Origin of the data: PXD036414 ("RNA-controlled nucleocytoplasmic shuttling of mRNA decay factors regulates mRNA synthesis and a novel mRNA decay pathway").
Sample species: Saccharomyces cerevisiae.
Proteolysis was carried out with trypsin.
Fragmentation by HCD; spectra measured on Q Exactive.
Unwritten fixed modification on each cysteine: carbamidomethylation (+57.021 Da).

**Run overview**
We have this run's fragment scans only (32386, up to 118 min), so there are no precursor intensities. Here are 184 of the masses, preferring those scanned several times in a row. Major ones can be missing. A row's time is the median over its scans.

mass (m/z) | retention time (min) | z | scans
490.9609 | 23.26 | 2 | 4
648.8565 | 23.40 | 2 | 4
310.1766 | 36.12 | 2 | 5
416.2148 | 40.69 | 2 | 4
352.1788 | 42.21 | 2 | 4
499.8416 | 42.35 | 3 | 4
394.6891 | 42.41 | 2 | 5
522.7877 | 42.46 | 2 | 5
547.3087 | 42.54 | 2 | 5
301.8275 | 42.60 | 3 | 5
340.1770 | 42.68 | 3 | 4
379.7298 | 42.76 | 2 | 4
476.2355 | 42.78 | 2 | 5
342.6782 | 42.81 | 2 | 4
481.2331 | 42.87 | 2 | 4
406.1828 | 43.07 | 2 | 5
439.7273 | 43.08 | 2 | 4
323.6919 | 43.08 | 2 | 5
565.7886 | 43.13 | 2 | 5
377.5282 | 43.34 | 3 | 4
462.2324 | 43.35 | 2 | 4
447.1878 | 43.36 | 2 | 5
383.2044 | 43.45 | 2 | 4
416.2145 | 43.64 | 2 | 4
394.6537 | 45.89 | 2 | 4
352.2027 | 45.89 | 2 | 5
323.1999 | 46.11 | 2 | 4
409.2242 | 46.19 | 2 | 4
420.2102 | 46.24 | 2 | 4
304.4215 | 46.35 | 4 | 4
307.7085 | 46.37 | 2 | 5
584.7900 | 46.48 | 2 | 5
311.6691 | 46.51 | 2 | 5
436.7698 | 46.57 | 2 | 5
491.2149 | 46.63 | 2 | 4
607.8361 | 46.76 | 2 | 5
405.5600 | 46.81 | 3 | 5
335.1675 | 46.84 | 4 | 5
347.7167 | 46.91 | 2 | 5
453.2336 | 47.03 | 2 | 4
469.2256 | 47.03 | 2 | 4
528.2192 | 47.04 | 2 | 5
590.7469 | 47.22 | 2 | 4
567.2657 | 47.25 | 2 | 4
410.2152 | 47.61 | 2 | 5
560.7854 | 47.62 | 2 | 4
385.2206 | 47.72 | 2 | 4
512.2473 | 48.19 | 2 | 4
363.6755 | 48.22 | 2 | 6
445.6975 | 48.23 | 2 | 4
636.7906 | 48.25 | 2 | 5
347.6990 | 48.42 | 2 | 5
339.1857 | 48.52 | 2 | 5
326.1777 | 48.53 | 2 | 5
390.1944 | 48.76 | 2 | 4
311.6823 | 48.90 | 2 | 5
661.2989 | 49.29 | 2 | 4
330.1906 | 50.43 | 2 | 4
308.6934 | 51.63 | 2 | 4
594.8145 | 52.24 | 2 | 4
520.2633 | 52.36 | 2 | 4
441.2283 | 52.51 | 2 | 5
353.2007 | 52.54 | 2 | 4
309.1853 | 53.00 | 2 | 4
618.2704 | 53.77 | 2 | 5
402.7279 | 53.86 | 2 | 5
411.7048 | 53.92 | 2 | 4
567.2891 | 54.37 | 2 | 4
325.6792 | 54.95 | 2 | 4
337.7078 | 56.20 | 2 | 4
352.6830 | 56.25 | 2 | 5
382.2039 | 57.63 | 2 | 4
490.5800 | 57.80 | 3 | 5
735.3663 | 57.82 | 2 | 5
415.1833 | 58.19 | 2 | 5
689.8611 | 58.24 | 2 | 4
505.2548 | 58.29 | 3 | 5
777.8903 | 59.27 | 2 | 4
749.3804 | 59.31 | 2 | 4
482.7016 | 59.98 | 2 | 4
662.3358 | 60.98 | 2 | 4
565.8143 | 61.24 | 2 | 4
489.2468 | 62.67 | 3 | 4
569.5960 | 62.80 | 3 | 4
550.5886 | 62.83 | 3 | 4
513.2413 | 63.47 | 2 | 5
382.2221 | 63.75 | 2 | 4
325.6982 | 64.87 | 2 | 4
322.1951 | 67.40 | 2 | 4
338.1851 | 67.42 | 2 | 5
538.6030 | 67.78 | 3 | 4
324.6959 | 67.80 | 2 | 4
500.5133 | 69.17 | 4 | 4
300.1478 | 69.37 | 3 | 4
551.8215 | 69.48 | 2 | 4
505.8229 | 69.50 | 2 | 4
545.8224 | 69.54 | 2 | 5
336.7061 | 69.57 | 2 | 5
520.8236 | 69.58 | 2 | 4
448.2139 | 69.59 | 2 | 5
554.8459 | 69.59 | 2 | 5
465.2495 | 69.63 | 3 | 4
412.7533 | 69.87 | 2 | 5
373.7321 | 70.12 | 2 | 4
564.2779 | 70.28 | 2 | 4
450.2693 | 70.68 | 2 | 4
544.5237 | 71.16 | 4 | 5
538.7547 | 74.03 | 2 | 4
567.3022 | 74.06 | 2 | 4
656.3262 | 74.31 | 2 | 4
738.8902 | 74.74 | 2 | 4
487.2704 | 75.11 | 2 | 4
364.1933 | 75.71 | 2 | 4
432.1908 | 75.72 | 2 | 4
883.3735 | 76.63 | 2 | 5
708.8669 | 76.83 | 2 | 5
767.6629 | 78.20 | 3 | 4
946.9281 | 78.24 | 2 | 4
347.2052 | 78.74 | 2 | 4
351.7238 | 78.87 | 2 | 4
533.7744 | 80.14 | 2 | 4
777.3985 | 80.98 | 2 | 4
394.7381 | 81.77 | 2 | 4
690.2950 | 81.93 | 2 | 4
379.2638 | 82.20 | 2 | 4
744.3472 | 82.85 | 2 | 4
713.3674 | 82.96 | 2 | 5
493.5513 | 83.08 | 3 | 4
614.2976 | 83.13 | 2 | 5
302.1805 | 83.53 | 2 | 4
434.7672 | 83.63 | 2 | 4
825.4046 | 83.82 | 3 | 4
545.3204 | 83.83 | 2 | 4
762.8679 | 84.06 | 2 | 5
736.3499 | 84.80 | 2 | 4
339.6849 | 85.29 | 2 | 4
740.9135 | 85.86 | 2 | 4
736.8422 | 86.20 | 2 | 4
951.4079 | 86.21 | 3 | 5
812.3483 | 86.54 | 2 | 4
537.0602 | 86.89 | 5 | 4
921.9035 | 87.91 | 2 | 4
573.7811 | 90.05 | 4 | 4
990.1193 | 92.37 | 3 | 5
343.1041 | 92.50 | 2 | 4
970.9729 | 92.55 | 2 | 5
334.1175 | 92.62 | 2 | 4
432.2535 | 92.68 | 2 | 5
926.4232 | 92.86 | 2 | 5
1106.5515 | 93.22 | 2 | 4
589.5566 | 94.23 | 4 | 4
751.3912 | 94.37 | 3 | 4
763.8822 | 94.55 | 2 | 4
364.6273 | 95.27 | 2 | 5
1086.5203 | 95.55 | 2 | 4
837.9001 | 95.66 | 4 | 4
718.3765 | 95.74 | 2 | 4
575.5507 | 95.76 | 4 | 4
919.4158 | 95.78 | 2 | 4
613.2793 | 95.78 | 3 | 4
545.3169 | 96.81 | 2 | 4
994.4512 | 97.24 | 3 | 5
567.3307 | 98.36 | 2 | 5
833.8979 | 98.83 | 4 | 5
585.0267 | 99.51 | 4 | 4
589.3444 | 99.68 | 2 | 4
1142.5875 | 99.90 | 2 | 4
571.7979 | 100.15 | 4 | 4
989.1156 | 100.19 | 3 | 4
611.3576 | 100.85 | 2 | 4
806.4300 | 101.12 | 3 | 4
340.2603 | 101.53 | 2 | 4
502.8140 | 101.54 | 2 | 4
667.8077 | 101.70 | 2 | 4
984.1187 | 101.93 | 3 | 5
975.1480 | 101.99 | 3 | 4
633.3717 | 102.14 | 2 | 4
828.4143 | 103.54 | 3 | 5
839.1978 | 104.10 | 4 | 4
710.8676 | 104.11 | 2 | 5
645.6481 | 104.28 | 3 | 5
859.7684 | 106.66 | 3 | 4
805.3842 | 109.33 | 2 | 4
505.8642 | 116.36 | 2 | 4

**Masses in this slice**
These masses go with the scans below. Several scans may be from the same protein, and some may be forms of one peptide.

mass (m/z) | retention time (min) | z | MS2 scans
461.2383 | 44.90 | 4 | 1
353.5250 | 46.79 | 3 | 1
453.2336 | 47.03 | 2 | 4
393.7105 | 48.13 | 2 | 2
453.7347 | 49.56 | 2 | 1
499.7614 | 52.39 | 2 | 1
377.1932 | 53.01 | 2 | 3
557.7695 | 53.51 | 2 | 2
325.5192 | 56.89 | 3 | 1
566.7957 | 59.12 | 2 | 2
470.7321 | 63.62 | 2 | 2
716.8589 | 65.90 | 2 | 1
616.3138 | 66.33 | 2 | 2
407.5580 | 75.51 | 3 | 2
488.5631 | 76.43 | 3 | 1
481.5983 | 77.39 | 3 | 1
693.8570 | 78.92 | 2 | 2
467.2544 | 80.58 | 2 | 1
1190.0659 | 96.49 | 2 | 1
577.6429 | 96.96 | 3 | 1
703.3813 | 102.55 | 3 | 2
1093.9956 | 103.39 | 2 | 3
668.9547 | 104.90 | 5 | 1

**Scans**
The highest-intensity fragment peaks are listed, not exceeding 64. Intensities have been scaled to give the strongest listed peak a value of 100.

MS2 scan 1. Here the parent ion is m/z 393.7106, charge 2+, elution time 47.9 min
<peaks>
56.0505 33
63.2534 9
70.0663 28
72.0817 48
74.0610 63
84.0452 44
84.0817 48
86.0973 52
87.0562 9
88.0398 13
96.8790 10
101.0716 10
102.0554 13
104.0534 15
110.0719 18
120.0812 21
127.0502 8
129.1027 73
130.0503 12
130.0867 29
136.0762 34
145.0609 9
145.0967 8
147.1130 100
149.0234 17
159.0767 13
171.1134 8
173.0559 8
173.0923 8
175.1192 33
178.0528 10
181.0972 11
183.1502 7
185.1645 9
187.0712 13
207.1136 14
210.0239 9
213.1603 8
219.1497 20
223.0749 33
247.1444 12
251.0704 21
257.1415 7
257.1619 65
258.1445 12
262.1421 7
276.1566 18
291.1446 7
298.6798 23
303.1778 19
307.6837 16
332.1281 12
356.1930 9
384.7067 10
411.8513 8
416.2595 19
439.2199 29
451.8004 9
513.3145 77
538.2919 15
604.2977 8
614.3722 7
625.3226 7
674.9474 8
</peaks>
Ions assigned:
m/z 175.1192: y1
m/z 303.1778: y2
m/z 416.2595: y3
m/z 513.3145: y4
m/z 257.1619: y4^2+
m/z 307.6837: y5^2+
m/z 173.0559: b2
m/z 298.6798: y5-H2O^2+
m/z 356.1930: y6-H2O^2+
m/z 145.0609: a2
m/z 384.7067: parent-H2O^2+
m/z 70.0663: Imm-P
m/z 74.0610: Imm-T
m/z 84.0452: Imm-Q-NH3
m/z 86.0973: Imm-L/I
m/z 88.0398: Imm-D
m/z 101.0716: Imm-Q
ID: GDTPIQR (prob. 0.99)
Source protein: High-affinity glutamine permease (GNP1, P48813)

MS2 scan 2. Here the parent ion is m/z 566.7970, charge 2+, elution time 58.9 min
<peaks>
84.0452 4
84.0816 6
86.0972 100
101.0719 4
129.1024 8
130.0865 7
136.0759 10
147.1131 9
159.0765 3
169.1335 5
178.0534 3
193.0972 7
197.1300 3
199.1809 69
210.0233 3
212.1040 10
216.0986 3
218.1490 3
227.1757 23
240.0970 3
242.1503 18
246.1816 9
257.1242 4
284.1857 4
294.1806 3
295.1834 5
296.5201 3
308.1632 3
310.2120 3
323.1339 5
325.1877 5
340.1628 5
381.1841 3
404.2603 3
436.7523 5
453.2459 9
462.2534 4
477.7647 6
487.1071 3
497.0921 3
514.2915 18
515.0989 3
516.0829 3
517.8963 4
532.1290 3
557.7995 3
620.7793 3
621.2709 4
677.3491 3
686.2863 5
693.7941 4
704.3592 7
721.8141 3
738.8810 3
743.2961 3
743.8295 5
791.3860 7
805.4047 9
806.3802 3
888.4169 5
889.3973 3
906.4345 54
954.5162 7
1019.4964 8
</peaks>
Ions assigned:
m/z 147.1131: y1
m/z 246.1816: y2
m/z 462.2534: y4
m/z 677.3491: y6
m/z 791.3860: y7
m/z 1019.4964: y9
m/z 227.1757: b2
m/z 129.1024: y1-H2O
m/z 130.0865: y1-NH3
m/z 888.4169: y8-H2O
m/z 889.3973: y8-NH3
m/z 199.1809: a2
m/z 557.7995: parent-H2O^2+
m/z 216.0986: int. NT
m/z 84.0816: Imm-K-NH3
m/z 86.0972: Imm-L/I
ID: LLDNTNTDVK (prob. 0.99)
Source protein: Enhancer of translation termination 1 (ETT1, Q08421)

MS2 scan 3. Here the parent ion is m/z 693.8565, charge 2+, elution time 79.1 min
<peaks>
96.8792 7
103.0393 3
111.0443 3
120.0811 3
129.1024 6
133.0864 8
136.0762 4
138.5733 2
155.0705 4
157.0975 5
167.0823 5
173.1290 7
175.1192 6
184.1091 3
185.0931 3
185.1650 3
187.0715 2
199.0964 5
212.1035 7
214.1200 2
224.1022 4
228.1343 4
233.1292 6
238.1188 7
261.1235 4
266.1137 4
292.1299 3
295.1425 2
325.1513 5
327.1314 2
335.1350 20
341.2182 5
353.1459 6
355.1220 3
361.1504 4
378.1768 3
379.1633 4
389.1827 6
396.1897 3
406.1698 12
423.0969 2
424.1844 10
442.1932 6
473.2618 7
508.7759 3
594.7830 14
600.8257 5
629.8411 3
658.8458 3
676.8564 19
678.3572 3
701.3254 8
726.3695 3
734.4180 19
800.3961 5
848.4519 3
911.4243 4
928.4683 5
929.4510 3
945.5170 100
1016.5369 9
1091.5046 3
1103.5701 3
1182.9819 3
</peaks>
Ions assigned:
m/z 175.1192: y1
m/z 734.4180: y6
m/z 848.4519: y7
m/z 945.5170: y8
m/z 473.2618: y8^2+
m/z 508.7759: y9^2+
m/z 1103.5701: y10
m/z 600.8257: y11^2+
m/z 187.0715: b2
m/z 442.1932: b5
m/z 266.1137: b3-H2O
m/z 353.1459: b4-H2O
m/z 424.1844: b5-H2O
m/z 157.0975: int. PS-CO
m/z 167.0823: int. PS-H2O
m/z 184.1091: int. PN-CO
m/z 185.0931: int. PS
m/z 212.1035: int. PN
m/z 396.1897: int. PNPS
m/z 136.0762: Imm-Y
ID: EGPSAPNPSLYVR (prob. 0.99)
Source protein: Coatomer subunit gamma (SEC21, P32074)

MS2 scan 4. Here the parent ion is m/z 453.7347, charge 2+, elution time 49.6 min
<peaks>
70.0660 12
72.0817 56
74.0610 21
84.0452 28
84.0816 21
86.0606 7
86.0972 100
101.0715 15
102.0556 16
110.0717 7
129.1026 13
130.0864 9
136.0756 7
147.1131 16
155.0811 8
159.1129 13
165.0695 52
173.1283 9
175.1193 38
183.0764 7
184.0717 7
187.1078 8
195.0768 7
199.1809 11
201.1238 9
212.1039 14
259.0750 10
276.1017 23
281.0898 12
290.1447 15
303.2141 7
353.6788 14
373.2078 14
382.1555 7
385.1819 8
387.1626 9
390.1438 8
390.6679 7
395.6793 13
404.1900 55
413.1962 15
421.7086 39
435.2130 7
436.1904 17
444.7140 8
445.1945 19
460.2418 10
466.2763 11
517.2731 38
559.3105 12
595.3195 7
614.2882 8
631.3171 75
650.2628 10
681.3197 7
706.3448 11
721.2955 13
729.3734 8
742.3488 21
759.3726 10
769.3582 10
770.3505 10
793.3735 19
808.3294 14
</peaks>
Ions assigned:
m/z 147.1131: y1
m/z 373.2078: y3
m/z 460.2418: y4
m/z 559.3105: y5
m/z 706.3448: y6
m/z 353.6788: y6^2+
m/z 793.3735: y7
m/z 201.1238: b2
m/z 631.3171: b6
m/z 129.1026: y1-H2O
m/z 130.0864: y1-NH3
m/z 742.3488: b7-H2O
m/z 173.1283: a2
m/z 70.0660: Imm-P
m/z 72.0817: Imm-V
m/z 84.0452: Imm-E-H2O
m/z 84.0816: Imm-K-NH3
m/z 86.0972: Imm-L/I
m/z 102.0556: Imm-E
ID: ISM(ox)VSPEK (prob. 0.99)
Source protein: Coatomer subunit gamma (SEC21, P32074)

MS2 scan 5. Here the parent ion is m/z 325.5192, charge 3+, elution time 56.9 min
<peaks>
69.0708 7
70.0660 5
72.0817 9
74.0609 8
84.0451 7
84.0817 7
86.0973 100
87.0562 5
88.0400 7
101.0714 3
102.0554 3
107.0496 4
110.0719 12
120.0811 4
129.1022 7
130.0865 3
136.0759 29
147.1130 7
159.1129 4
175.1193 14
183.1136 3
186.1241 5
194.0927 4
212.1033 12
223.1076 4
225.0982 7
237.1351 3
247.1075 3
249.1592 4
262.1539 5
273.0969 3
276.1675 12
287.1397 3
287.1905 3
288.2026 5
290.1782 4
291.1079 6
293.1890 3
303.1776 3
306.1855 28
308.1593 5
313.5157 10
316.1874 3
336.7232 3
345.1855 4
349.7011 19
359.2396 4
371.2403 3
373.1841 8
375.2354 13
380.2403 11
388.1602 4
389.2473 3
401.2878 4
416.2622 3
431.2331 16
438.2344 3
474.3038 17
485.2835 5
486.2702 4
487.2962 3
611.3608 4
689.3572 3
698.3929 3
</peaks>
Ions assigned:
m/z 175.1193: y1
m/z 262.1539: y2
m/z 375.2354: y3
m/z 474.3038: y4
m/z 611.3608: y5
m/z 306.1855: y5^2+
m/z 698.3929: y6
m/z 349.7011: y6^2+
m/z 431.2331: y7^2+
m/z 249.1592: a2
m/z 225.0982: int. SH
m/z 237.1351: int. HV
m/z 388.1602: int. YSH
m/z 72.0817: Imm-V
m/z 86.0973: Imm-L/I
m/z 110.0719: Imm-H
m/z 136.0759: Imm-Y
ID: IYSHVISR (prob. 0.99)
Source protein: CTP synthase 2 (URA8, P38627)

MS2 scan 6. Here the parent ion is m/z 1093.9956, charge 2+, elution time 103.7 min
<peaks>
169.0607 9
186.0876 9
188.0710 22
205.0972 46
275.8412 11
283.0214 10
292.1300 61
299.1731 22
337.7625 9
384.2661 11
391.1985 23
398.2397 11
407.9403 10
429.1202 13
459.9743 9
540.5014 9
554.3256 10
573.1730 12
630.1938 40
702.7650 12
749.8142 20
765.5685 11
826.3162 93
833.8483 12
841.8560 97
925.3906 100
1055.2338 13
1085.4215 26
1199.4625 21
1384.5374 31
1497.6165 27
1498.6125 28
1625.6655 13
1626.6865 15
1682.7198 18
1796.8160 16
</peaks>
Ions assigned:
m/z 1796.8160: y13
m/z 391.1985: b3
ID: YNISNYHYDWNWRNNK (prob. 0.30)
Source protein: Adenylate cyclase (CYR1, P08678), if the peptide is right

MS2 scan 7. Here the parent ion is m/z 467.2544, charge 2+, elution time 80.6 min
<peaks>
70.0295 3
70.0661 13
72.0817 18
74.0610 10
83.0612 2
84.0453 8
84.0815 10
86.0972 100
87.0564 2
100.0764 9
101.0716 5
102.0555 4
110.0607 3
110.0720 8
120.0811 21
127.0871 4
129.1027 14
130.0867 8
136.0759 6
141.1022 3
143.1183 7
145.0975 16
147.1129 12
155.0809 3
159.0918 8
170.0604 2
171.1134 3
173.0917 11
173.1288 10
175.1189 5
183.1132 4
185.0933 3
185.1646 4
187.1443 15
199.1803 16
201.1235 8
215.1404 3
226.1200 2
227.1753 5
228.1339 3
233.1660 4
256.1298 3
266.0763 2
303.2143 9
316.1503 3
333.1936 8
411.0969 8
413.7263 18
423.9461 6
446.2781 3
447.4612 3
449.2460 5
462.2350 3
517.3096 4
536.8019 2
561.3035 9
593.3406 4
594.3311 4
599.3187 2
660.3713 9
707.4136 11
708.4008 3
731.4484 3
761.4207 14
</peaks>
Ions assigned:
m/z 147.1129: y1
m/z 333.1936: y2
m/z 446.2781: y3
m/z 561.3035: y4
m/z 660.3713: y5
m/z 761.4207: y6
m/z 173.0917: b2
m/z 129.1027: y1-H2O
m/z 130.0867: y1-NH3
m/z 155.0809: b2-H2O
m/z 256.1298: b3-H2O
m/z 145.0975: a2
m/z 173.1288: int. TV-CO
m/z 183.1132: int. TV-H2O
m/z 201.1235: int. TV
m/z 316.1503: int. TVD
m/z 72.0817: Imm-V
m/z 74.0610: Imm-T
m/z 84.0815: Imm-K-NH3
m/z 86.0972: Imm-L/I
m/z 159.0918: Imm-W
ID: ATTVDIWK (prob. 0.99)
Source protein: eIF-2-alpha kinase activator GCN1 (GCN1, P33892)

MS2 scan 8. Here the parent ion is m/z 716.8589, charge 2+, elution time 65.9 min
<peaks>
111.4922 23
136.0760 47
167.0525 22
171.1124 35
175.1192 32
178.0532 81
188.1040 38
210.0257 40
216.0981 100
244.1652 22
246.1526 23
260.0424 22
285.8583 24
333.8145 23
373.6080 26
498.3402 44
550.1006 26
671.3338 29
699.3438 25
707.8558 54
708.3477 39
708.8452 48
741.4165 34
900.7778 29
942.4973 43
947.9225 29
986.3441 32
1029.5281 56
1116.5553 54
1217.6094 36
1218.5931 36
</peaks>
Ions assigned:
m/z 175.1192: y1
m/z 498.3402: y4
m/z 741.4165: y6
m/z 942.4973: y8
m/z 1029.5281: y9
m/z 1116.5553: y10
m/z 1217.6094: y11
m/z 216.0981: b2
m/z 188.1040: a2
m/z 707.8558: parent-H2O^2+
m/z 708.3477: parent-NH3^2+
m/z 708.8452: parent-NH3^2+ M+1
ID: NTTSSSNENPILR (prob. 0.99)
Source protein: Exocyst complex component SEC5 (SEC5, P89102)

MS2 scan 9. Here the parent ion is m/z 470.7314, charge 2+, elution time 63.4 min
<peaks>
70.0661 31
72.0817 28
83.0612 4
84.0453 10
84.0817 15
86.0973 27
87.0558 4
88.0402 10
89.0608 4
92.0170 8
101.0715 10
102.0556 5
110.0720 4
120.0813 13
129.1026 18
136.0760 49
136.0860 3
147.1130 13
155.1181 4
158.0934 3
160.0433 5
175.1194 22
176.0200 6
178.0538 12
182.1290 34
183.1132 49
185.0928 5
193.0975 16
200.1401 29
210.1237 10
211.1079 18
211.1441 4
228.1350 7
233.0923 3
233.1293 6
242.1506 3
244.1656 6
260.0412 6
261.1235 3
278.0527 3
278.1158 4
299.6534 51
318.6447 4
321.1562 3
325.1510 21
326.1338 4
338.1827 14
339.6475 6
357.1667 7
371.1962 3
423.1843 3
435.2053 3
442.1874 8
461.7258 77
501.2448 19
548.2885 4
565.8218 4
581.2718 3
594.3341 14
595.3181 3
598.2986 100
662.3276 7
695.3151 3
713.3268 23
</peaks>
Ions assigned:
m/z 175.1194: y1
m/z 338.1827: y2
m/z 501.2448: y3
m/z 598.2986: y4
m/z 299.6534: y4^2+
m/z 713.3268: y5
m/z 357.1667: y5^2+
m/z 228.1350: b2
m/z 158.0934: y1-NH3
m/z 321.1562: y2-NH3
m/z 581.2718: y4-NH3
m/z 695.3151: y5-H2O
m/z 210.1237: b2-H2O
m/z 211.1079: b2-NH3
m/z 325.1510: b3-H2O
m/z 326.1338: b3-NH3
m/z 423.1843: b4-NH3
m/z 101.0715: a1
m/z 200.1401: a2
m/z 461.7258: parent-H2O^2+
m/z 233.1293: int. PY-CO
m/z 261.1235: int. PY
m/z 70.0661: Imm-P
m/z 72.0817: Imm-V
m/z 84.0453: Imm-Q-NH3
m/z 88.0402: Imm-D
m/z 136.0760: Imm-Y
ID: QVDPYYR (prob. 0.99)
Source protein: Dolichyl-diphosphooligosaccharide--protein glycosyltransferase subunit WBP1 (WBP1, P33767)

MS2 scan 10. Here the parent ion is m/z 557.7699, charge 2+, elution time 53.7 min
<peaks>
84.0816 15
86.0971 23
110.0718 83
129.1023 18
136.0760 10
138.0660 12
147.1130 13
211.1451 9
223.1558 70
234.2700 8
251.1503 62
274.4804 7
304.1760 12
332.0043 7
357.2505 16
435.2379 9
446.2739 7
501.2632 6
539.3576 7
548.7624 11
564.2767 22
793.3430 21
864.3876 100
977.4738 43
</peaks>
Ions assigned:
m/z 435.2379: y3
m/z 564.2767: y4
m/z 793.3430: y6
m/z 864.3876: y7
m/z 977.4738: y8
m/z 251.1503: b2
m/z 304.1760: b3-H2O
m/z 223.1558: a2
m/z 548.7624: parent-H2O^2+
m/z 86.0971: Imm-L/I
m/z 110.0718: Imm-H
m/z 136.0760: Imm-Y
ID: HLANDEYPR (prob. 0.99)
Source protein: Dolichyl-diphosphooligosaccharide--protein glycosyltransferase subunit WBP1 (WBP1, P33767)

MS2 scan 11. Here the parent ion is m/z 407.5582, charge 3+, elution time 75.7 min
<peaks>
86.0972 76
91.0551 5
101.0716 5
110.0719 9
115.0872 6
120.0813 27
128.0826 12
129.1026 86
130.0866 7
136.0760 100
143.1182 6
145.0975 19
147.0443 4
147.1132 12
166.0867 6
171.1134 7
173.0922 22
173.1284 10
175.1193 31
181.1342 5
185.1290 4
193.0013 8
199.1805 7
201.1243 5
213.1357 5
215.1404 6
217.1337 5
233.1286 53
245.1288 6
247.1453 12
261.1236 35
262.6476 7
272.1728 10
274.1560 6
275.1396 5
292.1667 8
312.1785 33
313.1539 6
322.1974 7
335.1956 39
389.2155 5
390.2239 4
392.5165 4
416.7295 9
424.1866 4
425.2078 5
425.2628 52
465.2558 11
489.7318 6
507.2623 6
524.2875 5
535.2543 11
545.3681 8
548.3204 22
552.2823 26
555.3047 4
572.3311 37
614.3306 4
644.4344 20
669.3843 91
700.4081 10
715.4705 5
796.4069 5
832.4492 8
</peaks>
Ions assigned:
m/z 175.1193: y1
m/z 312.1785: y2
m/z 425.2628: y3
m/z 213.1357: y3^2+
m/z 572.3311: y4
m/z 669.3843: y5
m/z 335.1956: y5^2+
m/z 832.4492: y6
m/z 416.7295: y6^2+
m/z 465.2558: y7^2+
m/z 292.1667: b2
m/z 389.2155: b3
m/z 552.2823: b4
m/z 796.4069: b6
m/z 555.3047: y4-NH3
m/z 274.1560: b2-H2O
m/z 275.1396: b2-NH3
m/z 535.2543: b4-NH3
m/z 524.2875: a4
m/z 217.1337: int. PF-CO
m/z 233.1286: int. YP-CO
m/z 245.1288: int. PF
m/z 261.1236: int. YP
m/z 424.1866: int. YPY
m/z 86.0972: Imm-L/I
m/z 110.0719: Imm-H
m/z 120.0813: Imm-F
m/z 136.0760: Imm-Y
ID: KYPYPFIHR (prob. 0.99)
Source protein: Transposon Ty1-PR1 Gag-Pol polyprotein (TY1B-PR1, P0C2I9) (or a close relative)

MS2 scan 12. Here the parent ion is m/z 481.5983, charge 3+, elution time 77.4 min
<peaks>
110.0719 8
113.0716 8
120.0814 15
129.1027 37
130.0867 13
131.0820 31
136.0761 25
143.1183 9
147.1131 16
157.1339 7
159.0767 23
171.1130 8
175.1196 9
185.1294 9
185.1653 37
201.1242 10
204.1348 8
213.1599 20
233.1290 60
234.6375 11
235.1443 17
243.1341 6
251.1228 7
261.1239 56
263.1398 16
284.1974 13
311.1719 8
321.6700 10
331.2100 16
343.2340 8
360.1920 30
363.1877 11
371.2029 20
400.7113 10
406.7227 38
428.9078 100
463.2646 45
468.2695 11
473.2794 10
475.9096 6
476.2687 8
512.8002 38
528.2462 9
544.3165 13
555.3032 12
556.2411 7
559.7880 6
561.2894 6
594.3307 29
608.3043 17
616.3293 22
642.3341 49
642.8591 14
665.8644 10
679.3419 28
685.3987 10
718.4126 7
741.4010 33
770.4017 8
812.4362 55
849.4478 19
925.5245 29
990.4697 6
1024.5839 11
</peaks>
Ions assigned:
m/z 175.1196: y1
m/z 331.2100: y3
m/z 468.2695: y4
m/z 234.6375: y4^2+
m/z 555.3032: y5
m/z 642.3341: y6
m/z 321.6700: y6^2+
m/z 741.4010: y7
m/z 371.2029: y7^2+
m/z 812.4362: y8
m/z 406.7227: y8^2+
m/z 925.5245: y9
m/z 463.2646: y9^2+
m/z 1024.5839: y10
m/z 512.8002: y10^2+
m/z 594.3307: y11^2+
m/z 642.8591: y12^2+
m/z 428.9078: y12^3+
m/z 159.0767: b2
m/z 131.0820: a2
m/z 143.1183: int. AV-CO
m/z 157.1339: int. IA-CO
m/z 171.1130: int. AV
m/z 185.1294: int. IA
m/z 185.1653: int. VI-CO
m/z 213.1599: int. VI
m/z 233.1290: int. PY-CO
m/z 235.1443: int. YV-CO
m/z 261.1239: int. PY
m/z 263.1398: int. YV
m/z 284.1974: int. VIA
m/z 360.1920: int. PYV
m/z 473.2794: int. PYVI
m/z 544.3165: int. PYVIA
m/z 110.0719: Imm-H
m/z 136.0761: Imm-Y
ID: ASPYVIAVSSHGVR (prob. 0.99)
Source protein: High-affinity glutamine permease (GNP1, P48813)

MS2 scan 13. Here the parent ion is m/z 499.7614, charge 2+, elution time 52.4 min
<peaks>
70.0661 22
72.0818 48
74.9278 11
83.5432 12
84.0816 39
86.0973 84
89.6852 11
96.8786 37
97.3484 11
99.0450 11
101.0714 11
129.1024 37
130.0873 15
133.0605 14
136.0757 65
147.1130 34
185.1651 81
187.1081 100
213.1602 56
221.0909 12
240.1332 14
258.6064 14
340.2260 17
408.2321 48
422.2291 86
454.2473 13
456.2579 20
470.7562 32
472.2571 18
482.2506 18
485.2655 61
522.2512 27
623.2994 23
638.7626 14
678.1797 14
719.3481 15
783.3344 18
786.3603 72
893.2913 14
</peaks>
Ions assigned:
m/z 147.1130: y1
m/z 522.2512: y5
m/z 623.2994: y6
m/z 786.3603: y7
m/z 213.1602: b2
m/z 129.1024: y1-H2O
m/z 130.0873: y1-NH3
m/z 185.1651: a2
m/z 72.0818: Imm-V
m/z 84.0816: Imm-K-NH3
m/z 86.0973: Imm-L/I
m/z 136.0757: Imm-Y
ID: LVYTSSNSK (prob. 0.99)
Source protein: Protein PDC2 (PDC2, P32896)

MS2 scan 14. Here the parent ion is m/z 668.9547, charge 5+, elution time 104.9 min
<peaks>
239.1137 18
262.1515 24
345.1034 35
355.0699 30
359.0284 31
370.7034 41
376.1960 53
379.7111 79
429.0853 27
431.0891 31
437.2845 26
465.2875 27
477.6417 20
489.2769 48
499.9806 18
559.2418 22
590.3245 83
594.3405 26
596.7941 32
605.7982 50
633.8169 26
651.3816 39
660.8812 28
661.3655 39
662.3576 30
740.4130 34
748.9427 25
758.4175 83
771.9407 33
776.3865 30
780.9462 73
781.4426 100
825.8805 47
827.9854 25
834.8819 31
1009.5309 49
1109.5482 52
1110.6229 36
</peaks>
Ions assigned: no ion series assigned
ID: not identified

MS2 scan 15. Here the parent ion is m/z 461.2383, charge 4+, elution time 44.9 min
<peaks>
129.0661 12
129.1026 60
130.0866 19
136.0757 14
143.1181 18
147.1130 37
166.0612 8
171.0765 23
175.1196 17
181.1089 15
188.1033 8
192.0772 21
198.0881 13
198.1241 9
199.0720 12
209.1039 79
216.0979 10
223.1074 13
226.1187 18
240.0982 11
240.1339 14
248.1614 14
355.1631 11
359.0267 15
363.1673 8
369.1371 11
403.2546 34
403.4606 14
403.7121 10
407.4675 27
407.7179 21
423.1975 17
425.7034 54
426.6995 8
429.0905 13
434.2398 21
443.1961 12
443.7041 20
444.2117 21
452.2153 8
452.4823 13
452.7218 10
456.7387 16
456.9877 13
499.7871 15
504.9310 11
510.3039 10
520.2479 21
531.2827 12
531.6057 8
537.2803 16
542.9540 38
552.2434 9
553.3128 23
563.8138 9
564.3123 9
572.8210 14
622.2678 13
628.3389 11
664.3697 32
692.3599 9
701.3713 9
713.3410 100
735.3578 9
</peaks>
Ions assigned:
m/z 147.1130: y1
m/z 572.8210: y9^2+
m/z 701.3713: y11^2+
m/z 542.9540: y13^3+
m/z 407.4675: y13^4+
m/z 216.0979: b2
m/z 129.1026: y1-H2O
m/z 130.0866: y1-NH3
m/z 499.7871: y8-NH3^2+
m/z 563.8138: y9-H2O^2+
m/z 564.3123: y9-NH3^2+
m/z 628.3389: y10-NH3^2+
m/z 692.3599: y11-H2O^2+
m/z 198.0881: b2-H2O
m/z 199.0720: b2-NH3
m/z 423.1975: b4-H2O
m/z 552.2434: b5-H2O
m/z 188.1033: a2
m/z 456.7387: parent-H2O^4+
m/z 456.9877: parent-NH3^4+
m/z 355.1631: int. PQE
m/z 407.7179: y13^4+ M+1
ID: QSPQEQEQKQENLKK (prob. 0.90)
Source protein: High-affinity glutamine permease (GNP1, P48813)

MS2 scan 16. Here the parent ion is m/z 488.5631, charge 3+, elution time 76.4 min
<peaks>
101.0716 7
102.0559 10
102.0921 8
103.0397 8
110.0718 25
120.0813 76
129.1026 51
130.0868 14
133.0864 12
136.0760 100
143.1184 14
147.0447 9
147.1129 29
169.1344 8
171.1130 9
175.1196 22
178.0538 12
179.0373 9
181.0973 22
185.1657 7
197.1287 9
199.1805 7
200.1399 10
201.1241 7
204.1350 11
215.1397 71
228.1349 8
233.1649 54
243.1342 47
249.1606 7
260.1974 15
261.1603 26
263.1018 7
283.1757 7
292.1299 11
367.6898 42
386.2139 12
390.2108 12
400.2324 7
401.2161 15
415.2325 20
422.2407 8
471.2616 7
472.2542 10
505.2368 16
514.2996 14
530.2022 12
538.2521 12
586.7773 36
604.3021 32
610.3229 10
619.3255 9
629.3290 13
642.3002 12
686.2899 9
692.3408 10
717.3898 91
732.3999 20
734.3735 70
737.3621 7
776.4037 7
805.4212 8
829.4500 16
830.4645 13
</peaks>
Ions assigned:
m/z 147.1129: y1
m/z 204.1350: y2
m/z 422.2407: y4
m/z 737.3621: y6
m/z 586.7773: y10^2+
m/z 292.1299: b2
m/z 129.1026: y1-H2O
m/z 130.0868: y1-NH3
m/z 642.3002: y11-NH3^2+
m/z 101.0716: Imm-Q
m/z 102.0559: Imm-E
m/z 110.0718: Imm-H
m/z 120.0813: Imm-F
m/z 136.0760: Imm-Y
ID: YQSPNHWEFAGK (prob. 0.90)
Source protein: tRNA (guanine-N(7)-)-methyltransferase non-catalytic subunit TRM82 (TRM82, Q03774)
Probably co-isolated: FIIVDNTR, charge 2, m/z 489.28; its peaks: y1 175.1196, b2 261.1603, y3 390.2108, y4 505.2368, y5 604.3021, y6 717.3898

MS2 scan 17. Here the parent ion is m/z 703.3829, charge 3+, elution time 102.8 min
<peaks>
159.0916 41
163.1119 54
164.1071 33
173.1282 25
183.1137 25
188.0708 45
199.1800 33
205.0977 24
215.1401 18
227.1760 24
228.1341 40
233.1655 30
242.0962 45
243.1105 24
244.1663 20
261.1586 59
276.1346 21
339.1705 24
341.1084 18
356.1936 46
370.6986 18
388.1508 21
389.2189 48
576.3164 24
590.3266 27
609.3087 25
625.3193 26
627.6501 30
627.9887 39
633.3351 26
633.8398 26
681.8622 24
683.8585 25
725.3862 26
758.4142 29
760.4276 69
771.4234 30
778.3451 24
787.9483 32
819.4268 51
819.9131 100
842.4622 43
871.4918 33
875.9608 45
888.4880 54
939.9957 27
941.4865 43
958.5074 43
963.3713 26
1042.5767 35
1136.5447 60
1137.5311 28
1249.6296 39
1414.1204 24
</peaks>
Ions assigned:
m/z 1136.5447: y11
m/z 1249.6296: y12
m/z 625.3193: y12^2+
m/z 681.8622: y13^2+
m/z 819.4268: y15^2+
m/z 875.9608: y16^2+
m/z 939.9957: y17^2+
m/z 228.1341: b2
m/z 356.1936: b3
m/z 339.1705: b3-NH3
m/z 389.2189: int. QLF
ID: INQLFQIISDTGKDSEGLK isolated at M+2 (prob. 0.90)
Source protein: Exocyst complex component SEC5 (SEC5, P89102)

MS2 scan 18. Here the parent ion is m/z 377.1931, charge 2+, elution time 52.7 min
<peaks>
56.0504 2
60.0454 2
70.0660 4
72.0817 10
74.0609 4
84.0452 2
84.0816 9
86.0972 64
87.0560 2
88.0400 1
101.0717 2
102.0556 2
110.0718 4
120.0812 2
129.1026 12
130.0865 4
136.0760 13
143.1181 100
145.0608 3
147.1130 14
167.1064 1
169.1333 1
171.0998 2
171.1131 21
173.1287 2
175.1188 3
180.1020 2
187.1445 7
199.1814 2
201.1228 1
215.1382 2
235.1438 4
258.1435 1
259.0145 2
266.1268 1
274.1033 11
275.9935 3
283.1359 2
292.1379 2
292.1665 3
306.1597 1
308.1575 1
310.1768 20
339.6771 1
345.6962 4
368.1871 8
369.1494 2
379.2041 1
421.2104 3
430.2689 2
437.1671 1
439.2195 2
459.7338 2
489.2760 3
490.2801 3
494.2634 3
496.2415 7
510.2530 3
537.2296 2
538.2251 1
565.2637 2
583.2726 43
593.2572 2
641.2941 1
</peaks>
Ions assigned:
m/z 147.1130: y1
m/z 310.1768: y2
m/z 439.2195: y3
m/z 496.2415: y4
m/z 583.2726: y5
m/z 292.1379: y5^2+
m/z 171.1131: b2
m/z 258.1435: b3
m/z 129.1026: y1-H2O
m/z 130.0865: y1-NH3
m/z 292.1665: y2-H2O
m/z 421.2104: y3-H2O
m/z 565.2637: y5-H2O
m/z 283.1359: y5-H2O^2+
m/z 339.6771: y6-H2O^2+
m/z 143.1181: a2
m/z 368.1871: parent-H2O^2+
m/z 145.0608: int. SG
m/z 173.1287: int. LS-CO
m/z 201.1228: int. LS
m/z 274.1033: int. SGE
m/z 437.1671: int. SGEY
m/z 60.0454: Imm-S
m/z 84.0452: Imm-E-H2O
m/z 84.0816: Imm-K-NH3
m/z 86.0972: Imm-L/I
m/z 102.0556: Imm-E
m/z 136.0760: Imm-Y
ID: GLSGEYK (prob. 0.99)
Source protein: Transposon Ty1-PR1 Gag-Pol polyprotein (TY1B-PR1, P0C2I9) (or a close relative)

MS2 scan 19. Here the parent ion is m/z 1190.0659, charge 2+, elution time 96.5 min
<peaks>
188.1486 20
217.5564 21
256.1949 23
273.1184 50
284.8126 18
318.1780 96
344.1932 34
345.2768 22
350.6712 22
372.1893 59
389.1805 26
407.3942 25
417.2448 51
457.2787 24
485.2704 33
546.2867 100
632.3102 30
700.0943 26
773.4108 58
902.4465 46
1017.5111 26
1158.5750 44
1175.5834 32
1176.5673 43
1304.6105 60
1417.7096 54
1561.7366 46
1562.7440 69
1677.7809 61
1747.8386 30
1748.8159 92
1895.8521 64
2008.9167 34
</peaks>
Ions assigned:
m/z 318.1780: y3
m/z 417.2448: y4
m/z 546.2867: y5
m/z 773.4108: y7
m/z 902.4465: y8
m/z 1175.5834: y10
m/z 1304.6105: y11
m/z 1417.7096: y12
m/z 1561.7366: y14
m/z 1747.8386: y16
m/z 273.1184: b3
m/z 372.1893: b4
m/z 485.2704: b5
m/z 632.3102: b6
m/z 344.1932: a4
m/z 457.2787: a5
m/z 1562.7440: y14 M+1
ID: GTNVLM(ox)ADGSIECIENIEVGNK (prob. 0.99)
Source protein: V-type proton ATPase catalytic subunit A (VMA1, P17255)

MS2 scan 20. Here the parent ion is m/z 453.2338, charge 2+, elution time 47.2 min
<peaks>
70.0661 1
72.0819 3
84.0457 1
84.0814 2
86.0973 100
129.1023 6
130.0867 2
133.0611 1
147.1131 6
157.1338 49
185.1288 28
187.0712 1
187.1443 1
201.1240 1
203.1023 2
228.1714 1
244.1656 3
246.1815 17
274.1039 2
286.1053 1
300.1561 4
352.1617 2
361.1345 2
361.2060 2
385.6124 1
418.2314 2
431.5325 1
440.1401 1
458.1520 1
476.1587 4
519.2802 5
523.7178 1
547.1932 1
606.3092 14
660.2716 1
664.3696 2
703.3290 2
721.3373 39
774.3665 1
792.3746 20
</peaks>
Ions assigned:
m/z 147.1131: y1
m/z 246.1815: y2
m/z 361.2060: y3
m/z 418.2314: y4
m/z 519.2802: y5
m/z 606.3092: y6
m/z 721.3373: y7
m/z 792.3746: y8
m/z 185.1288: b2
m/z 300.1561: b3
m/z 129.1023: y1-H2O
m/z 130.0867: y1-NH3
m/z 228.1714: y2-H2O
m/z 703.3290: y7-H2O
m/z 774.3665: y8-H2O
m/z 157.1338: a2
m/z 187.0712: int. AD
m/z 274.1039: int. ADS
m/z 361.1345: int. DSTG
m/z 72.0819: Imm-V
m/z 84.0814: Imm-K-NH3
m/z 86.0973: Imm-L/I
ID: LADSTGDVK (prob. 0.99)
Source protein: V-type proton ATPase catalytic subunit A (VMA1, P17255)

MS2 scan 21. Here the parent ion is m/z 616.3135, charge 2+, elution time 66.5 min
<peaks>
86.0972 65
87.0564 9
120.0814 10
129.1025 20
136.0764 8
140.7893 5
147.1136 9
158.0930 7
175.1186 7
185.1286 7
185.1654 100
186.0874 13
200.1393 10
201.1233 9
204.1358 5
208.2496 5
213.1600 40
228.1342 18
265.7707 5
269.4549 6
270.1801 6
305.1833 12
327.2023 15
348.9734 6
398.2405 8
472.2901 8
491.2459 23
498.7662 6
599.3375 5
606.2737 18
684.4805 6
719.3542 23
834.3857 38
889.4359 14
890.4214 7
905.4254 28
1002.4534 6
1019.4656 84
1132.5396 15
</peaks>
Ions assigned:
m/z 147.1136: y1
m/z 204.1358: y2
m/z 305.1833: y3
m/z 491.2459: y5
m/z 606.2737: y6
m/z 719.3542: y7
m/z 834.3857: y8
m/z 905.4254: y9
m/z 1019.4656: y10
m/z 1132.5396: y11
m/z 213.1600: b2
m/z 327.2023: b3
m/z 398.2405: b4
m/z 129.1025: y1-H2O
m/z 1002.4534: y10-NH3
m/z 185.1654: a2
m/z 158.0930: int. NA-CO
m/z 186.0874: int. NA
m/z 200.1393: int. LN-CO
m/z 228.1342: int. LN
m/z 86.0972: Imm-L/I
m/z 87.0564: Imm-N
ID: VLNADLDGETGK (prob. 0.99)
Source protein: eIF-2-alpha kinase activator GCN1 (GCN1, P33892)

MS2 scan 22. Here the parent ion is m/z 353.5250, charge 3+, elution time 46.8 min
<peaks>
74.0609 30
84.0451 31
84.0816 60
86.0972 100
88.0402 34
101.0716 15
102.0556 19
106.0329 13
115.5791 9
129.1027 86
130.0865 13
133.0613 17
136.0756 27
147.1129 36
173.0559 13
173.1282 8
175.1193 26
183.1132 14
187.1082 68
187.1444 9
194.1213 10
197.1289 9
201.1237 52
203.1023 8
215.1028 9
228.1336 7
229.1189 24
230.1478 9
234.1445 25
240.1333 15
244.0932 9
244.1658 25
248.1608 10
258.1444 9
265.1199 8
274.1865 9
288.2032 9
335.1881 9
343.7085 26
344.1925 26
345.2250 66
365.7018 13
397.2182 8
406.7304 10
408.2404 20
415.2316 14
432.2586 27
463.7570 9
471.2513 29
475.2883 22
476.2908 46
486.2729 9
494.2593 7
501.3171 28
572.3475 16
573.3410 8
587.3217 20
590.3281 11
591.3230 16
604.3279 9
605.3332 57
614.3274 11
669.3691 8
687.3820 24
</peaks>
Ions assigned:
m/z 175.1193: y1
m/z 288.2032: y2
m/z 345.2250: y3
m/z 432.2586: y4
m/z 590.3281: y6
m/z 687.3820: y7
m/z 344.1925: y7^2+
m/z 408.2404: y8^2+
m/z 244.0932: b2
m/z 415.2316: y4-NH3
m/z 669.3691: y7-H2O
m/z 335.1881: y7-H2O^2+
m/z 463.7570: y9-NH3^2+
m/z 88.0402: a1
m/z 240.1333: int. SGL-H2O
m/z 258.1444: int. SGL
m/z 74.0609: Imm-T
m/z 84.0451: Imm-Q-NH3
m/z 84.0816: Imm-K-NH3
m/z 86.0972: Imm-L/I
m/z 101.0716: Imm-Q
ID: DQKPGTSGLR (prob. 0.99)
Source protein: Phosphoglucomutase 1 (PGM1, P33401) (or a close relative)

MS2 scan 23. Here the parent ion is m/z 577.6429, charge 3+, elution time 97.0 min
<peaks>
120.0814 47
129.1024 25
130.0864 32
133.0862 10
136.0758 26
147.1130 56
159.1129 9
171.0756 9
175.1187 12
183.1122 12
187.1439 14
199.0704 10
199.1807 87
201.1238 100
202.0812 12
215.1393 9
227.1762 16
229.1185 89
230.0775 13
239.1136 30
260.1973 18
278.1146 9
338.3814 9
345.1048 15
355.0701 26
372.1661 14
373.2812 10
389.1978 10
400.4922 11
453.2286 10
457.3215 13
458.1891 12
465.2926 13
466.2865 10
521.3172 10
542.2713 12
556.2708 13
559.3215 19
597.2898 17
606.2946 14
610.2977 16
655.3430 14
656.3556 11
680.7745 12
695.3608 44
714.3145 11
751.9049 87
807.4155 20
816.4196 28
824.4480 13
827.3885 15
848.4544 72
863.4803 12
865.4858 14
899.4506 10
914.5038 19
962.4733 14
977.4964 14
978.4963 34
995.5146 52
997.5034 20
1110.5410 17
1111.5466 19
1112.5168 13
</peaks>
Ions assigned:
m/z 147.1130: y1
m/z 260.1973: y2
m/z 848.4544: y7
m/z 995.5146: y8
m/z 695.3608: y12^2+
m/z 751.9049: y13^2+
m/z 816.4196: y14^2+
m/z 229.1185: b2
m/z 129.1024: y1-H2O
m/z 130.0864: y1-NH3
m/z 977.4964: y8-H2O
m/z 978.4963: y8-NH3
m/z 807.4155: y14-H2O^2+
m/z 201.1238: a2
m/z 372.1661: int. SHF
m/z 120.0814: Imm-F
ID: VELGLSHFPESQFLK (prob. 0.99)
Source protein: Enhancer of translation termination 1 (ETT1, Q08421)

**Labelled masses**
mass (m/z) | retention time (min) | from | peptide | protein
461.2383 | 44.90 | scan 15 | QSPQEQEQKQENLKK | GNP1
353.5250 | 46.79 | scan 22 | DQKPGTSGLR | PGM1 (or a close relative)
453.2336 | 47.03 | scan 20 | LADSTGDVK | VMA1
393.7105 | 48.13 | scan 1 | GDTPIQR | GNP1
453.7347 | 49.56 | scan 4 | ISM(ox)VSPEK | SEC21
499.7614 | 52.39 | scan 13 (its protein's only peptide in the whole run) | LVYTSSNSK | PDC2 (rests on one peptide)
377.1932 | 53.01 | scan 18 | GLSGEYK | TY1B-PR1 (or a close relative)
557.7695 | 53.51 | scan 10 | HLANDEYPR | WBP1
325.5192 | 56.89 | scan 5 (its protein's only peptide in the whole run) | IYSHVISR | URA8 (rests on one peptide)
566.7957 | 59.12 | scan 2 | LLDNTNTDVK | ETT1
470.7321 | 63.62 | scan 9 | QVDPYYR | WBP1
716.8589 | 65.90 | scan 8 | NTTSSSNENPILR | SEC5
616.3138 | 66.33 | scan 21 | VLNADLDGETGK | GCN1
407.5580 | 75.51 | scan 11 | KYPYPFIHR | TY1B-PR1 (or a close relative)
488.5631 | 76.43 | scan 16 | YQSPNHWEFAGK | TRM82
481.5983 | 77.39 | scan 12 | ASPYVIAVSSHGVR | GNP1
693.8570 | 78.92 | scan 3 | EGPSAPNPSLYVR | SEC21
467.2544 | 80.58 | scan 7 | ATTVDIWK | GCN1
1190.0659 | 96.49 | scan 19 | GTNVLM(ox)ADGSIECIENIEVGNK | VMA1
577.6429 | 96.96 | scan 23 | VELGLSHFPESQFLK | ETT1
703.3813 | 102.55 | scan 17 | INQLFQIISDTGKDSEGLK isolated at M+2 | SEC5
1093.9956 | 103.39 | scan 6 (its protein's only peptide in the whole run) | YNISNYHYDWNWRNNK (only a guess) | CYR1, if the peptide is right (rests on one peptide)
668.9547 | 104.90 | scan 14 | unknown | -

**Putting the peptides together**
- Scans 1, 12 and 15: 3 peptides of High-affinity glutamine permease (GNP1, P48813). These scans cover residues 133-147, 334-340 and 418-431 of its 663 residues.
- Scans 2 and 23: 2 peptides of Enhancer of translation termination 1 (ETT1, Q08421). These scans cover residues 144-158 and 278-287 of its 412 residues.
- Scans 3 and 4: 2 peptides of Coatomer subunit gamma (SEC21, P32074). These scans cover residues 332-339 and 481-493 of its 935 residues.
- Scans 7 and 21: 2 peptides of eIF-2-alpha kinase activator GCN1 (GCN1, P33892). These scans cover residues 1847-1854 and 2418-2429 of its 2672 residues.
- Scans 8 and 17: 2 peptides of Exocyst complex component SEC5 (SEC5, P89102). These scans cover residues 344-356 and 409-427 of its 971 residues.
- Scans 9 and 10: 2 peptides of Dolichyl-diphosphooligosaccharide--protein glycosyltransferase subunit WBP1 (WBP1, P33767). These scans cover residues 318-324 and 377-385 of its 430 residues.
- Scans 11 and 18: 2 peptides of Transposon Ty1-PR1 Gag-Pol polyprotein (TY1B-PR1, P0C2I9). These scans cover residues 316-322 and 592-600 of its 1755 residues. Each could also come from a close relative.
- Scans 19 and 20: 2 peptides of V-type proton ATPase catalytic subunit A (VMA1, P17255). These scans cover residues 288-309 and 1025-1033 of its 1071 residues.